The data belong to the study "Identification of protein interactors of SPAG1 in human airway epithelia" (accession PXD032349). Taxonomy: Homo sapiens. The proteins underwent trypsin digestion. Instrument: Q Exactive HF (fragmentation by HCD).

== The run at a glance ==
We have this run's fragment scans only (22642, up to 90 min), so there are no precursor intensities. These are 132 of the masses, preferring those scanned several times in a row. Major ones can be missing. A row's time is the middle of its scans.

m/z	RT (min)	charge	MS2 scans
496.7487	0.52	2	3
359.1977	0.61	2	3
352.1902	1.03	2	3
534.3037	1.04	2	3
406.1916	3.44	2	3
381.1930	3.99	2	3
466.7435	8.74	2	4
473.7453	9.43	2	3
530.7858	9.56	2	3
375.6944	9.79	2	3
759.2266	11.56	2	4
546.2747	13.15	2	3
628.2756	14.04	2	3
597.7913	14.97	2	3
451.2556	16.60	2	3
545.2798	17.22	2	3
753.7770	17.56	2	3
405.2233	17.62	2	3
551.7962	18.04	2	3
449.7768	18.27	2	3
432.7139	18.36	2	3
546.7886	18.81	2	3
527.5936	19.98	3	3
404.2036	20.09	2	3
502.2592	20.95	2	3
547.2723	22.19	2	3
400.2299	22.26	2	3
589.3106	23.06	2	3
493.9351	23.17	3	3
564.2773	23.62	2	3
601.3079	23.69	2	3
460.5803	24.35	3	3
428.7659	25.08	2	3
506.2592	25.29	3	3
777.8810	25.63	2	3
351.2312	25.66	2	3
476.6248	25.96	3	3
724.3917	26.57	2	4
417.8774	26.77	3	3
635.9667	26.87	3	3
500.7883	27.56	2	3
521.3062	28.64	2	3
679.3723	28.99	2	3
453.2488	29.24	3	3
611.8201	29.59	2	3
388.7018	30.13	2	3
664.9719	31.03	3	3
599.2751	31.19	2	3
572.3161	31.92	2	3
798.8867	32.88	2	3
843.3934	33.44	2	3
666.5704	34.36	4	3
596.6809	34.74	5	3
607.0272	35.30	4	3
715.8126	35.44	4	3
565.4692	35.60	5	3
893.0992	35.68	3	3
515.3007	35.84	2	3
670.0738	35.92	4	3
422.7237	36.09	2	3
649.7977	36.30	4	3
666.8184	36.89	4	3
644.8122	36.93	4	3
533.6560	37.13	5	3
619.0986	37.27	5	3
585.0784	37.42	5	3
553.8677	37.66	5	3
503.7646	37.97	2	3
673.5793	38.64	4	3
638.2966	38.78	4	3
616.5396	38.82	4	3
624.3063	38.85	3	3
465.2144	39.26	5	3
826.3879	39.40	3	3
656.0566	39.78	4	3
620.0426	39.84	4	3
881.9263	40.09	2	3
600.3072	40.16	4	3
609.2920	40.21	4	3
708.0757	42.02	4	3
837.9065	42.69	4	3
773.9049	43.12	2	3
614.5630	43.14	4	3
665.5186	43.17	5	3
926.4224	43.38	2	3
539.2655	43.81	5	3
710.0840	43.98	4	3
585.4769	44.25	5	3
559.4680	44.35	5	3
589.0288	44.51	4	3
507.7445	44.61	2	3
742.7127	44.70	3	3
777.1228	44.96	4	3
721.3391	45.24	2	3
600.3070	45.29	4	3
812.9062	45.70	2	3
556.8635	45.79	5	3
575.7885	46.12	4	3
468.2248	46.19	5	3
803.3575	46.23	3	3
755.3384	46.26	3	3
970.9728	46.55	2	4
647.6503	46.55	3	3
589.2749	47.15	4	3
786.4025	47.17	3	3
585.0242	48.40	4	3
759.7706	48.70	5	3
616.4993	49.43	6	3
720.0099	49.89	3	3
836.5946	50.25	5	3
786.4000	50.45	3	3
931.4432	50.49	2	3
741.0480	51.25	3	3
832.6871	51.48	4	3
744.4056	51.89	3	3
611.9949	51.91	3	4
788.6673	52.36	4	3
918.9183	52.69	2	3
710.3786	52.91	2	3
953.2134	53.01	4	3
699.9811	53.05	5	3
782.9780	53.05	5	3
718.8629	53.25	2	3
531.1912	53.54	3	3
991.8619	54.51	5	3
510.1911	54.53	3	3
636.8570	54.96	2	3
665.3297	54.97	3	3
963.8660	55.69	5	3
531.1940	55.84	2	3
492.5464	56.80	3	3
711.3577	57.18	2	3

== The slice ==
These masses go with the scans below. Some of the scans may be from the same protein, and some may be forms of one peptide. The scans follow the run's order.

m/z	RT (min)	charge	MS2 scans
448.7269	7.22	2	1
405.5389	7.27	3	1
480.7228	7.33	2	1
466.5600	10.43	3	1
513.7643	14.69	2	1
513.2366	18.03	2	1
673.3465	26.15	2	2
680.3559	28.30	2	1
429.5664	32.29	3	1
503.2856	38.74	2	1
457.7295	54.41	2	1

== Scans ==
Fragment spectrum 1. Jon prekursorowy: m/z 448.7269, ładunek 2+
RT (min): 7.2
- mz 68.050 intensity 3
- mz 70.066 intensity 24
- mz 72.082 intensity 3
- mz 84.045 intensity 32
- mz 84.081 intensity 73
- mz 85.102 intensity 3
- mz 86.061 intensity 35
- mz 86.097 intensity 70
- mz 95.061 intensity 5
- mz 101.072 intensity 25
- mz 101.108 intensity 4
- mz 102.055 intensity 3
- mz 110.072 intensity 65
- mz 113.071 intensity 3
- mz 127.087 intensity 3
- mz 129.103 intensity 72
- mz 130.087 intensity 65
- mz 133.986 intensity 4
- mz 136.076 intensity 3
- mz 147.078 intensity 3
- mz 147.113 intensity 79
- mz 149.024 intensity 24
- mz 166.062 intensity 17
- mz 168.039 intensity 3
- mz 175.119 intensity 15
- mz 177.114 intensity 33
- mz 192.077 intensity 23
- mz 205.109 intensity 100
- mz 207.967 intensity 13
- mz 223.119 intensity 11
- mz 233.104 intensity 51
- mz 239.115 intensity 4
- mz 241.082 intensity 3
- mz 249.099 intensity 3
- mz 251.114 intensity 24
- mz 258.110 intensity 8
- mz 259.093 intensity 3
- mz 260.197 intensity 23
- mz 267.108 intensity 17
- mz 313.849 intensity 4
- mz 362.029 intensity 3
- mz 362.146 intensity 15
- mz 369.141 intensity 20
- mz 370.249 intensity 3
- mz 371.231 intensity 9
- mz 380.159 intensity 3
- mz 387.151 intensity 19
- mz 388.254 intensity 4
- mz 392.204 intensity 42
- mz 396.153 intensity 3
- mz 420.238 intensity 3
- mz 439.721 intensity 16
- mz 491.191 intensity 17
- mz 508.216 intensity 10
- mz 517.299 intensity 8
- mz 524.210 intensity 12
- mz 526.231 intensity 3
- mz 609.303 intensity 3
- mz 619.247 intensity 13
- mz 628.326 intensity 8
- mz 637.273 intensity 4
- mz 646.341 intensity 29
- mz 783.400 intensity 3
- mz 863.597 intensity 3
Explained peaks: {"y1 +K": 147.113, "y2 +L": 260.197, "y3 +Q": 388.254, "y4 +E": 517.299, "y5 +E": 646.341, "y6 +H": 783.400, "y6^2": 392.204, "b2 +(ac)-AH": 251.114, "b3 +E": 380.159, "y1-18": 129.103, "y1-17": 130.087, "y3-17": 371.231, "y5-18": 628.326, "b2-18": 233.104, "b3-18": 362.146, "b4-18": 491.191, "b5-18": 619.247, "a1": 86.061, "a2": 223.119, "parent-18^2": 439.721, "int HE-28": 239.115, "int EE-18": 241.082, "int HE-18": 249.099, "int EQ": 258.110, "int EE": 259.093, "int HE": 267.108, "int EEQ-18": 369.141, "int EEQ": 387.151, "int HEE": 396.153, "int HEEQ": 524.210, "imm. E-18": 84.045, "imm. K-17": 84.081, "imm. L/I": 86.097, "imm. Q": 101.072, "imm. K": 101.108, "imm. E": 102.055, "imm. H": 110.072}
Interpretation: (ac)-AHEEQLK
Certainty: good, 90%

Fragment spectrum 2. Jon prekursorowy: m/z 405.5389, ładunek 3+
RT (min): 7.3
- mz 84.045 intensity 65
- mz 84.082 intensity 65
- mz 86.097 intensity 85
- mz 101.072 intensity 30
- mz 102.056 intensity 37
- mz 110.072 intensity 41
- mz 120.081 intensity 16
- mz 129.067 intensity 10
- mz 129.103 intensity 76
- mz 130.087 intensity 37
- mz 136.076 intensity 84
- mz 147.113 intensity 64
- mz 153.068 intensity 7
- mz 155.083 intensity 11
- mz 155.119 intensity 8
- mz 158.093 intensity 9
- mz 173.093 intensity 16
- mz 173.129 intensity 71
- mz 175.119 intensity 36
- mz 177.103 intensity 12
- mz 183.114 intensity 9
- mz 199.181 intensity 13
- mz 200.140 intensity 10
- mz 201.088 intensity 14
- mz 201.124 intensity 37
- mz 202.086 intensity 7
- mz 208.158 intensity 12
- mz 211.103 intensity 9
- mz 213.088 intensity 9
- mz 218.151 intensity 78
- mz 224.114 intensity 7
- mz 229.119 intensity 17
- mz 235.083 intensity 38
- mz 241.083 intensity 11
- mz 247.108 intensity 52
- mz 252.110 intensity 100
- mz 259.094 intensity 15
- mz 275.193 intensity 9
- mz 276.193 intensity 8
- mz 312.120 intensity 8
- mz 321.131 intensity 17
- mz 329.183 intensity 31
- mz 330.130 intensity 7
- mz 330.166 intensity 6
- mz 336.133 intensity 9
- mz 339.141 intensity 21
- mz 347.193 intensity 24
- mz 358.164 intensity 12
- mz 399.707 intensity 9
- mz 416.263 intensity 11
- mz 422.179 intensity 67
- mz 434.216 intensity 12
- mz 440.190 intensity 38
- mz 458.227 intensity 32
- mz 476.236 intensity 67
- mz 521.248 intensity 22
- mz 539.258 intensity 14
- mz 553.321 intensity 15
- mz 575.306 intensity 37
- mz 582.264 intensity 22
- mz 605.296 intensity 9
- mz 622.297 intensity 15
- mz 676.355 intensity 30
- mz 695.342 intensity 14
Explained peaks: {"y1 +K": 147.113, "y2 +A": 218.151, "y3 +E": 347.193, "y4 +E": 476.236, "y5 +V": 575.306, "y6 +T": 676.355, "b2 +NH": 252.110, "b3 +S": 339.141, "b4 +T": 440.190, "b5 +V": 539.258, "y1-18": 129.103, "y1-17": 130.087, "y2-18": 200.140, "y2-17": 201.124, "y3-18": 329.183, "y3-17": 330.166, "y4-18": 458.227, "b2-17": 235.083, "b3-18": 321.131, "b4-18": 422.179, "b5-18": 521.248, "b6-18": 622.297, "a2": 224.114, "int EA-28": 173.093, "int EA": 201.088, "int VE": 229.119, "int EE-18": 241.083, "int EE": 259.094, "int EEA-18": 312.120, "int EEA": 330.130, "int VEE": 358.164, "imm. E-18": 84.045, "imm. K-17": 84.082, "imm. E": 102.056, "imm. H": 110.072}
Interpretation: NHSTVTVEEAK
Certainty: firm, 99%

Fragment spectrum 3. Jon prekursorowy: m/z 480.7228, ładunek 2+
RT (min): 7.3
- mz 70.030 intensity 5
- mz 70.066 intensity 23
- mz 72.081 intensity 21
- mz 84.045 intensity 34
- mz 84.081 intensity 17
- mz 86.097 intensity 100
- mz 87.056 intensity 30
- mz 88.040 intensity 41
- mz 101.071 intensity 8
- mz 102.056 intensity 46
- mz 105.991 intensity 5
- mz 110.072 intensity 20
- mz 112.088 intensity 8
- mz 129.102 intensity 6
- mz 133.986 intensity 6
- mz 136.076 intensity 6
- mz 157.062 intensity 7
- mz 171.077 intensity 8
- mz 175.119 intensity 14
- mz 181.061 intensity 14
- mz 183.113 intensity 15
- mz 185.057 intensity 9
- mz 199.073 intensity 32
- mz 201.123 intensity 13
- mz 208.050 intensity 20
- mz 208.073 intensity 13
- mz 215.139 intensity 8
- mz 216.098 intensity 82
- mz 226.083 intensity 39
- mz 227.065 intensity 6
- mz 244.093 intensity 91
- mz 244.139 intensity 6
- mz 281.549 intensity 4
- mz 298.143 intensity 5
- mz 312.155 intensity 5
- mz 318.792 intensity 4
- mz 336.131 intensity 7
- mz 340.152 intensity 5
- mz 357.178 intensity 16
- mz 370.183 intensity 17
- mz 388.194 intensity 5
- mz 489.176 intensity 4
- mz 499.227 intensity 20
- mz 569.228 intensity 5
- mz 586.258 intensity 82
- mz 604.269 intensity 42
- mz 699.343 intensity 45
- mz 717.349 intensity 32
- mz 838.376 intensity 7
Explained peaks: {"y1 +R": 175.119, "y6": 604.269, "y7 +I": 717.349, "b2 +NE": 244.093, "b3 +I": 357.178, "y6-18": 586.258, "y7-18": 699.343, "b2-18": 226.083, "b2-17": 227.065, "b3-17": 340.152, "a1": 87.056, "a2": 216.098, "imm. E-18": 84.045, "imm. L/I": 86.097, "imm. E": 102.056, "imm. R-17": 112.088}
Interpretation: NEIGGEGER
Certainty: speculative, 25%

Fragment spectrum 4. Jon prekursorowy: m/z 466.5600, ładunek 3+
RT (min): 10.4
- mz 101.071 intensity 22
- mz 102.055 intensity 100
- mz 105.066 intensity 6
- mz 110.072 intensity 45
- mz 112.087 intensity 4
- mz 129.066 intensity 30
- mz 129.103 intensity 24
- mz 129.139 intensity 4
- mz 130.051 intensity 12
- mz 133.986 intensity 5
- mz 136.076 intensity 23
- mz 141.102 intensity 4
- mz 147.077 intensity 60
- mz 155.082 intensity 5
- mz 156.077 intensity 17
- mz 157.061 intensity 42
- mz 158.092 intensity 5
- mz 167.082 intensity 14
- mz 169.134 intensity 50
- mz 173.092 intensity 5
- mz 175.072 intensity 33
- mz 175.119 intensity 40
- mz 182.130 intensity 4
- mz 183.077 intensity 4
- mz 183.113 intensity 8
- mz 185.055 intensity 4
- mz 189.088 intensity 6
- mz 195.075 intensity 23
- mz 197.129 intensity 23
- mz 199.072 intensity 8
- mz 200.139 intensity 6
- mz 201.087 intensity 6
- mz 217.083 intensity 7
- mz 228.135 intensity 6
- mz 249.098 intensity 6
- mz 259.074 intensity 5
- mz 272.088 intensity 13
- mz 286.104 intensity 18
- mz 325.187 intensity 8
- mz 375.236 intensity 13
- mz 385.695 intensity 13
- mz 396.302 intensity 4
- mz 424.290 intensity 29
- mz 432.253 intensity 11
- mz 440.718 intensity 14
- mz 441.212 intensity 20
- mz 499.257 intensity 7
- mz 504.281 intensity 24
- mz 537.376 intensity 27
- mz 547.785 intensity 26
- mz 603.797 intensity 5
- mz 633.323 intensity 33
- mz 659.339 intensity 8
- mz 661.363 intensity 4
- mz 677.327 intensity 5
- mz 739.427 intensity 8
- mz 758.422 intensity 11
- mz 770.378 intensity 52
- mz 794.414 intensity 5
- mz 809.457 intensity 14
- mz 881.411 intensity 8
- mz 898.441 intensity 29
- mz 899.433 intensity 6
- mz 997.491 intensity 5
Explained peaks: {"y1 +R": 175.119, "y3 +SI": 375.236, "y4 +E": 504.281, "y5 +E": 633.323, "y6 +H": 770.378, "y6^2": 385.695, "y7 +Q": 898.441, "y8^2 +V": 499.257, "y9^2 +P": 547.785, "b2 +SS": 175.072, "y1-17": 158.092, "y7-17": 881.411, "y7-18^2": 440.718, "y7-17^2": 441.212, "y10-17^2": 603.797, "b2-18": 157.061, "b3-18": 286.104, "a2": 147.077, "int PV-28": 169.134, "int SE-28": 189.088, "int PV": 197.129, "int SE-18": 199.072, "int VQ-28": 200.139, "int SE": 217.083, "int VQ": 228.135, "int PVQ": 325.187, "imm. Q": 101.071, "imm. E": 102.055, "imm. H": 110.072, "imm. R-17": 112.087}
Interpretation: SSEPVQHEESIR
Certainty: firm, 99%

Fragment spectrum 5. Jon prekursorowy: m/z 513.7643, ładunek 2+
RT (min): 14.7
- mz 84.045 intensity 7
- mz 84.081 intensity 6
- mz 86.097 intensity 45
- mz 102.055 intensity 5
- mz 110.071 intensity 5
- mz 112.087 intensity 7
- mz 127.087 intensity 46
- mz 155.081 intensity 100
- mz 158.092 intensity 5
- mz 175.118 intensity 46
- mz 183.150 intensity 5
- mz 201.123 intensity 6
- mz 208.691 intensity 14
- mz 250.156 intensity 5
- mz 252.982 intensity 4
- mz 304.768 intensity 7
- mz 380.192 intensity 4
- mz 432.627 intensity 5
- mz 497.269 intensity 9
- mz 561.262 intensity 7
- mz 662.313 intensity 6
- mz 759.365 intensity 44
Explained peaks: {"y1 +R": 175.118, "y4 +EEQ": 561.262, "y5 +T": 662.313, "y6 +P": 759.365, "y6^2": 380.192, "b2 +GP": 155.081, "y1-17": 158.092, "b3-18": 250.156, "a2": 127.087, "imm. E-18": 84.045, "imm. L/I": 86.097, "imm. E": 102.055, "imm. R-17": 112.087}
Interpretation: GPLPTEEQR
Certainty: firm, 99%

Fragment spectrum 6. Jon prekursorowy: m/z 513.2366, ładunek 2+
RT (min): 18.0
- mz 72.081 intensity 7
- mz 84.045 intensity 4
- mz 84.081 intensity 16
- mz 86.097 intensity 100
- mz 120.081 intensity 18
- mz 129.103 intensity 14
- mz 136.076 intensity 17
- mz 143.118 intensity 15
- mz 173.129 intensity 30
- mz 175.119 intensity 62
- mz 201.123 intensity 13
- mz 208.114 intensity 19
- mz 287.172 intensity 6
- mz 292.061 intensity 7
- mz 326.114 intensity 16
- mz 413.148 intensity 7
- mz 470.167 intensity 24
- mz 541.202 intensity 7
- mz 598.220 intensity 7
Explained peaks: {"y1 +R": 175.119, "y2 +C(triox)": 326.114, "y3 +S": 413.148, "y4 +G": 470.167, "y5 +A": 541.202, "y6 +G": 598.220, "b2 +LS": 201.123, "a2": 173.129, "imm. L/I": 86.097}
Interpretation: LSGGLGAGSC(triox)R
Certainty: good, 85%

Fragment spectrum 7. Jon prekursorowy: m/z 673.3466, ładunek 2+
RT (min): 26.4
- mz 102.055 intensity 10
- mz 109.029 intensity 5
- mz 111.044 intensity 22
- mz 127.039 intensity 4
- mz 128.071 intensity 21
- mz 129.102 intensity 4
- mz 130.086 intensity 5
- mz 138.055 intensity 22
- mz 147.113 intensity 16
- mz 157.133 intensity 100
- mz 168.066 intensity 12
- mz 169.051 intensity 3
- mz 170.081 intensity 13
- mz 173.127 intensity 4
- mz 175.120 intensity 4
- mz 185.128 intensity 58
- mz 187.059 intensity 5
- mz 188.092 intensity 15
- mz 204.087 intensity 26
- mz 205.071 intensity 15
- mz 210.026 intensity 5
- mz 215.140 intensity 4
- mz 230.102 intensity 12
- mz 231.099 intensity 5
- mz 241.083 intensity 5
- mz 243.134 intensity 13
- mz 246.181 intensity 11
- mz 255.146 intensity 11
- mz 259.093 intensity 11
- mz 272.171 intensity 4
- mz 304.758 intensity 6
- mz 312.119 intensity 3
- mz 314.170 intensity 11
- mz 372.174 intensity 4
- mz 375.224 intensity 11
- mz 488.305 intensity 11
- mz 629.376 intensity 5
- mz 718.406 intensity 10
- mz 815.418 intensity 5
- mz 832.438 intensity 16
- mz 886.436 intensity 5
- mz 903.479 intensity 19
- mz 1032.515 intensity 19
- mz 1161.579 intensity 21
Explained peaks: {"y1 +K": 147.113, "y2 +V": 246.181, "y3 +E": 375.224, "y4 +L": 488.305, "y6 +TE": 718.406, "y7 +N": 832.438, "y8 +A": 903.479, "y9 +E": 1032.515, "y10 +E": 1161.579, "b2 +AL": 185.128, "b3 +E": 314.170, "y1-18": 129.102, "y1-17": 130.086, "y7-17": 815.418, "y8-17": 886.436, "a2": 157.133, "int LE-28": 215.140, "int TE": 231.099, "int EE-18": 241.083, "int LE": 243.134, "int EE": 259.093, "int LEE": 372.174, "imm. E": 102.055}
Interpretation: ALEEANTELEVK
Certainty: firm, 99%

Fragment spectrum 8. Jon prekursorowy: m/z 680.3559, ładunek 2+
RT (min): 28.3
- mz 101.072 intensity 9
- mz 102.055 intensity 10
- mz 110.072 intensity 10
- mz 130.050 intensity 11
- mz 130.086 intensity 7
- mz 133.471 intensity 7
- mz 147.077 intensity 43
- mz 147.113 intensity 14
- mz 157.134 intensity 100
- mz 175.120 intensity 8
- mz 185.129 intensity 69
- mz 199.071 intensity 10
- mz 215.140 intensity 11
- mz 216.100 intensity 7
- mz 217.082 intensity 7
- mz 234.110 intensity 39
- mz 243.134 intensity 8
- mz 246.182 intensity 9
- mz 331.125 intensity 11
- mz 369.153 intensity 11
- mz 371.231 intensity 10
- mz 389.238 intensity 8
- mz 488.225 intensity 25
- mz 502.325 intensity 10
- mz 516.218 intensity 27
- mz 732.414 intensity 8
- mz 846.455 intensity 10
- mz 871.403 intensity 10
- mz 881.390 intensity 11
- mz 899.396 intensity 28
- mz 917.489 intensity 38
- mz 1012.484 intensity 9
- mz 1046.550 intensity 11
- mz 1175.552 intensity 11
Relative to scan 7, this peptide measures about 14.02 Da heavier. The peaks in common include that scan's b2, y1 and y2. Moved by the same mass: scan 7's y3 to 389.238, y4 to 502.325, y6 to 732.414, y7 to 846.455, y8 to 917.489.
Explained peaks: {"y1 +K": 147.113, "y2 +V": 246.182, "y3 +E(me)": 389.238, "y4 +L": 502.325, "y6 +TE": 732.414, "y7 +N": 846.455, "y8 +A": 917.489, "y9 +E": 1046.550, "b2 +AL": 185.129, "y1-17": 130.086, "y3-18": 371.231, "a2": 157.134, "int LE-28": 215.140, "int NT": 216.100, "int LE": 243.134, "imm. E": 102.055}
Interpretation: ALEEANTELE(me)VK
Certainty: good, 90%

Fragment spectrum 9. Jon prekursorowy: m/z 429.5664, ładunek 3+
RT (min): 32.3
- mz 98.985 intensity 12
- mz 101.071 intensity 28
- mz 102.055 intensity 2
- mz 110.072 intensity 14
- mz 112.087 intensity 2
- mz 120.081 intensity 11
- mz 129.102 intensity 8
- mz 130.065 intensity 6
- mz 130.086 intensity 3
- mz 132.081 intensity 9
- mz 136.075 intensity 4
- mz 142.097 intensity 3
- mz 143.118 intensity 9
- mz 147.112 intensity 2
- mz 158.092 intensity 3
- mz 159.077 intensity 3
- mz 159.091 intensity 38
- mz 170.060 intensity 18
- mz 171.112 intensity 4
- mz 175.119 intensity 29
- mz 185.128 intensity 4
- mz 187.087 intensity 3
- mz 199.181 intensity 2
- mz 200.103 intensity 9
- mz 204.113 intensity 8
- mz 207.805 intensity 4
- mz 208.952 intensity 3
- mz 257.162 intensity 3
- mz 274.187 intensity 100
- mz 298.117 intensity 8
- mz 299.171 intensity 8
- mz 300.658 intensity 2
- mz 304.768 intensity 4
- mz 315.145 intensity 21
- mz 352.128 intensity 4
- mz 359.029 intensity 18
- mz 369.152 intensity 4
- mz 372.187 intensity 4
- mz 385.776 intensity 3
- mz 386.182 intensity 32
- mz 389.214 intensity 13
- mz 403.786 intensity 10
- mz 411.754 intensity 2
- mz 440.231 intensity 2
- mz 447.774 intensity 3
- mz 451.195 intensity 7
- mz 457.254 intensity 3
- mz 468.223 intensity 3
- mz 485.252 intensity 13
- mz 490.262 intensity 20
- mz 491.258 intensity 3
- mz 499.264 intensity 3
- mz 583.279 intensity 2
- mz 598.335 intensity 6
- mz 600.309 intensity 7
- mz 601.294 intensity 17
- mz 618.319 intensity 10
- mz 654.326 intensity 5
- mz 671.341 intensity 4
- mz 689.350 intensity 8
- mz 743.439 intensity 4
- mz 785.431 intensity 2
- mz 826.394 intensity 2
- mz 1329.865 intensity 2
Explained peaks: {"y1 +R": 175.119, "y2 +V": 274.187, "y3 +D": 389.214, "y4 +T": 490.262, "y5 +Q": 618.319, "b2 +WQ": 315.145, "b3 +A": 386.182, "b4 +V": 485.252, "b5 +L": 598.335, "y1-17": 158.092, "y2-17": 257.162, "y3-17": 372.187, "y5-18": 600.309, "y5-17": 601.294, "y5-18^2": 300.658, "y6-18": 671.341, "b2-17": 298.117, "b3-17": 369.152, "b4-17": 468.223, "a4": 457.254, "int AV-28": 143.118, "int AV": 171.112, "int LA": 185.128, "int QA": 200.103, "int QAV": 299.171, "imm. Q": 101.071, "imm. R-17": 112.087, "imm. W": 159.091}
Interpretation: WQAVLAQTDVR
Certainty: firm, 99%

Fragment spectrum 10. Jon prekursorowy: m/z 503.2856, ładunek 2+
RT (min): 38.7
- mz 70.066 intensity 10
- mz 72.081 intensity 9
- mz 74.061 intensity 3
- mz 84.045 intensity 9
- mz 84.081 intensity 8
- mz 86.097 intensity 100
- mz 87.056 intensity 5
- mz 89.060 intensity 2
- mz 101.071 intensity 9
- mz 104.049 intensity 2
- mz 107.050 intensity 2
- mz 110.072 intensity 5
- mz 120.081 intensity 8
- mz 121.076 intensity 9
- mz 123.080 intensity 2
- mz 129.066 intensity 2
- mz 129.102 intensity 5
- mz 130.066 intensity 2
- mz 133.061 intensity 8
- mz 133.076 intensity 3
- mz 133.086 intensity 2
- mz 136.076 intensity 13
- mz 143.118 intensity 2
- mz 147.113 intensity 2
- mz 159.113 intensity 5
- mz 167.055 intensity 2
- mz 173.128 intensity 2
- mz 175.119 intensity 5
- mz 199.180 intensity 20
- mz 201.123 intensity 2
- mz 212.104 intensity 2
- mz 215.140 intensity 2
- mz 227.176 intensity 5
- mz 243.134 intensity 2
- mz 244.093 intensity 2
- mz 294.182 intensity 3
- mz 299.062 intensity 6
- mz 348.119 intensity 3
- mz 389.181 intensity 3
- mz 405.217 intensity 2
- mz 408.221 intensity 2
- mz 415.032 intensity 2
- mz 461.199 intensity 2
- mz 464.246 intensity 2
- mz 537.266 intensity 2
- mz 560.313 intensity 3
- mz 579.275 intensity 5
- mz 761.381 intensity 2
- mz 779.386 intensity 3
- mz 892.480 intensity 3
Explained peaks: {"y1 +K": 147.113, "y2 +F": 294.182, "y4 +DQ": 537.266, "y6 +EL": 779.386, "y7 +L": 892.480, "b2 +IL": 227.176, "y1-18": 129.102, "y3-17": 405.217, "y6-18": 761.381, "a2": 199.180, "int LE-28": 215.140, "int LE": 243.134, "int DQ": 244.093, "imm. E-18": 84.045, "imm. K-17": 84.081, "imm. L/I": 86.097, "imm. Q": 101.071, "imm. F": 120.081}
Interpretation: ILELDQFK
Certainty: fair, 65%
Lower-ranked matches: LIEIENFK - speculative, 5%

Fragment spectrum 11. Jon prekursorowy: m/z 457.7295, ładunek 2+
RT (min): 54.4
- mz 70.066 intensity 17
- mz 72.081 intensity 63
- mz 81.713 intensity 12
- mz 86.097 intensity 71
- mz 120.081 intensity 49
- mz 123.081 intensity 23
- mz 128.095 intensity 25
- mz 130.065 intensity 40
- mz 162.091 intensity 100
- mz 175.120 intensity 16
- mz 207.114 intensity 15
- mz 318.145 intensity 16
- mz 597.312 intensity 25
Explained peaks: {"y1 +R": 175.120, "y5": 597.312, "b3 +GM(ox)L": 318.145, "imm. L/I": 86.097}
Interpretation: GM(ox)LDHIGR
Certainty: good, 90%

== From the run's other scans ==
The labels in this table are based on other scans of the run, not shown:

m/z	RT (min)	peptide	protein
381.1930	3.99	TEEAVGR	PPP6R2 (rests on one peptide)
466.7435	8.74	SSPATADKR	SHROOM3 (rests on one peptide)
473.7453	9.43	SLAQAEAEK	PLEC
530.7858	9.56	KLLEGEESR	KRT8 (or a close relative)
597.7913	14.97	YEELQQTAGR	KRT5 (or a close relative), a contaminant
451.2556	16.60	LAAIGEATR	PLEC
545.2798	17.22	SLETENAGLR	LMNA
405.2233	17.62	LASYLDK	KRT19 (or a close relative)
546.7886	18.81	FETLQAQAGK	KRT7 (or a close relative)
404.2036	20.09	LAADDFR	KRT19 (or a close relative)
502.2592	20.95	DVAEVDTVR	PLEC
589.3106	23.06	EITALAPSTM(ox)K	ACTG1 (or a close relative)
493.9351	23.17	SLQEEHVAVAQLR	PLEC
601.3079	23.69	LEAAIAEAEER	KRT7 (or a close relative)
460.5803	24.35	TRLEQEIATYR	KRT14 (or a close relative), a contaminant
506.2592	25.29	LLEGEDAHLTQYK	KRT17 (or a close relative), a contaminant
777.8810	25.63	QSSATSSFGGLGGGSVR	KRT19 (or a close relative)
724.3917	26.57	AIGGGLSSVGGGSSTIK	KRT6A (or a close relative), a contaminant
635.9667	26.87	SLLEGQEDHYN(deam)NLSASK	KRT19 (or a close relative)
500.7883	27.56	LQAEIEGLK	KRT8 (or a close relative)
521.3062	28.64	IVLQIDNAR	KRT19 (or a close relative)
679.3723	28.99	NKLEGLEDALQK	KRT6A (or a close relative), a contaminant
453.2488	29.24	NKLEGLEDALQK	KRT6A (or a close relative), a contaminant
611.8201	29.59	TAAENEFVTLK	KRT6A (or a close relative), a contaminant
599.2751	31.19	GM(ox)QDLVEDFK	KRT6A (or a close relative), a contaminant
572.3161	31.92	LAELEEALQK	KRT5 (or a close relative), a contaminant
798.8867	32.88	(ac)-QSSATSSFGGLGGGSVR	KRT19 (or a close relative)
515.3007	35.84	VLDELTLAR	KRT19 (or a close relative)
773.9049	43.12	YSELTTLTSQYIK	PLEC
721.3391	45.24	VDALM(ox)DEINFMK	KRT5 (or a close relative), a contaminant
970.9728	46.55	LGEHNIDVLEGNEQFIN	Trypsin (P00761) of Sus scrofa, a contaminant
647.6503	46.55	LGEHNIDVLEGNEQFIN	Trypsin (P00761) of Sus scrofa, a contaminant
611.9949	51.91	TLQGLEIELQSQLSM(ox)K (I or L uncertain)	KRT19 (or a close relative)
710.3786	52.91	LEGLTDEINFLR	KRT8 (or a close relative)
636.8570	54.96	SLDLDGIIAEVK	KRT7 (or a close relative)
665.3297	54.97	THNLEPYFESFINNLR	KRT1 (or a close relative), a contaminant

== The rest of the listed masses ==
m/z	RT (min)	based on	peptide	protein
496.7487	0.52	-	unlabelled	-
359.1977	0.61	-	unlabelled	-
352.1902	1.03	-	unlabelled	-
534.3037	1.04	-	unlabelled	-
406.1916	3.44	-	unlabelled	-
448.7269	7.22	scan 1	(ac)-AHEEQLK	PLEC
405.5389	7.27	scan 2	NHSTVTVEEAK	TRIM29
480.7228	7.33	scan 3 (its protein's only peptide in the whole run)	NEIGGEGER (only a guess)	SIPA1L1, if the peptide is right (rests on one peptide)
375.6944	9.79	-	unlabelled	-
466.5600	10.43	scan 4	SSEPVQHEESIR	TJP2
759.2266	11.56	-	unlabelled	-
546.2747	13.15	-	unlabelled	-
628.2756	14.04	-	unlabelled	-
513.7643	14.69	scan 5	GPLPTEEQR	PLEC
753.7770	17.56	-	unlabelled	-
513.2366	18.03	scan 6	LSGGLGAGSC(triox)R	KRT17 (or a close relative), a contaminant
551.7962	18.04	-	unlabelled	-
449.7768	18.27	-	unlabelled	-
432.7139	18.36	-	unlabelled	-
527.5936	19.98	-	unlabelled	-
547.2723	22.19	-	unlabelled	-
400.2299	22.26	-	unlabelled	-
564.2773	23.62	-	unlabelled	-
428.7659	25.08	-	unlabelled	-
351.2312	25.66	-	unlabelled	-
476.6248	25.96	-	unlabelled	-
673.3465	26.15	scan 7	ALEEANTELEVK	KRT17 (or a close relative), a contaminant
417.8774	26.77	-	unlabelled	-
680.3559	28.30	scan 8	ALEEANTELE(me)VK	KRT17 (or a close relative), a contaminant
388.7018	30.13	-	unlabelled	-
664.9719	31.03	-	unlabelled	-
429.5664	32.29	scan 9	WQAVLAQTDVR	PLEC
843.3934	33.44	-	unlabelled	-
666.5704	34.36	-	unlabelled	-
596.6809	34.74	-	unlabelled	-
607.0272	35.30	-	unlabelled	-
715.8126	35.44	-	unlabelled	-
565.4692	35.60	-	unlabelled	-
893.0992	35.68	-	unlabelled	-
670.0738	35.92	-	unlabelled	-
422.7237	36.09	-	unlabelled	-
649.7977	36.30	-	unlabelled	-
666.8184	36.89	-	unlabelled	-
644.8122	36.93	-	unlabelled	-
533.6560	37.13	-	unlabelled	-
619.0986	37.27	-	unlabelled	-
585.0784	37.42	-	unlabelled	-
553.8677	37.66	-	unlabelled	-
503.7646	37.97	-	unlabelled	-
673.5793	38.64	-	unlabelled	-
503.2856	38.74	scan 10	ILELDQFK (uncertain)	XRCC6, if the peptide is right
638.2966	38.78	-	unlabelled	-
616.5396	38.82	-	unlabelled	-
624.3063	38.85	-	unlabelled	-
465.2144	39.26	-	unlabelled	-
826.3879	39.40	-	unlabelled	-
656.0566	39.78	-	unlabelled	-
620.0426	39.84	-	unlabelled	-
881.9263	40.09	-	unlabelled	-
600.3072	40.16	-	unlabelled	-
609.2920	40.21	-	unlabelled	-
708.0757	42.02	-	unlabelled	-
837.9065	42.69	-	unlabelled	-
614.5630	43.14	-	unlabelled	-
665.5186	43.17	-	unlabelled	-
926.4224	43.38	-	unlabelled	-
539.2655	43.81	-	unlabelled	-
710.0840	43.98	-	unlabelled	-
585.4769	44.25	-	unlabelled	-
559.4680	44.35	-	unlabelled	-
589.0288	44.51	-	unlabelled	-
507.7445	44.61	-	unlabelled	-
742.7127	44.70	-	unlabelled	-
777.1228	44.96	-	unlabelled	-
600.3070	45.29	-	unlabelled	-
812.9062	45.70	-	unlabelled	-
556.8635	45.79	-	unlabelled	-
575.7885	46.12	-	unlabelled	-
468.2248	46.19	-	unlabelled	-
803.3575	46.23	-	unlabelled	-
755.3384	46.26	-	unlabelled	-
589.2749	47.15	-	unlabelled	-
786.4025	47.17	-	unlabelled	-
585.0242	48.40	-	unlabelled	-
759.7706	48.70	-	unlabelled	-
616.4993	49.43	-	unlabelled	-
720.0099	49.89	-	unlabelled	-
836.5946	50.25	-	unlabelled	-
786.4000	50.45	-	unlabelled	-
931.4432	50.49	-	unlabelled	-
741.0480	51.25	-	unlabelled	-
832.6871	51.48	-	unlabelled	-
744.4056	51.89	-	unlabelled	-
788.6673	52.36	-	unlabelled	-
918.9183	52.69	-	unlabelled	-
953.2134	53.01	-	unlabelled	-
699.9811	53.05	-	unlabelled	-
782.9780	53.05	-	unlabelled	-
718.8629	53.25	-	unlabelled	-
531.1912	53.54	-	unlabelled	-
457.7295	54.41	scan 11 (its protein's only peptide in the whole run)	GM(ox)LDHIGR	SLITRK3 (rests on one peptide)
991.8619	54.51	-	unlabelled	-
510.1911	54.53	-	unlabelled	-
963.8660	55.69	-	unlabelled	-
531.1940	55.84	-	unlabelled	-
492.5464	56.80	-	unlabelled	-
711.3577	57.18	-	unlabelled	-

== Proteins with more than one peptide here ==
- Scans 1, 5 and 9: 3 peptides of Plectin (PLEC, Q15149). These scans cover residues 130-138, 1244-1250 and 1325-1335 of its 4684 residues.
- Scans 6, 7 and 8: 2 peptides of Keratin, type I cytoskeletal 17 (KRT17, Q04695), a common contaminant. These scans cover residues 31-41 and 104-115 of its 432 residues.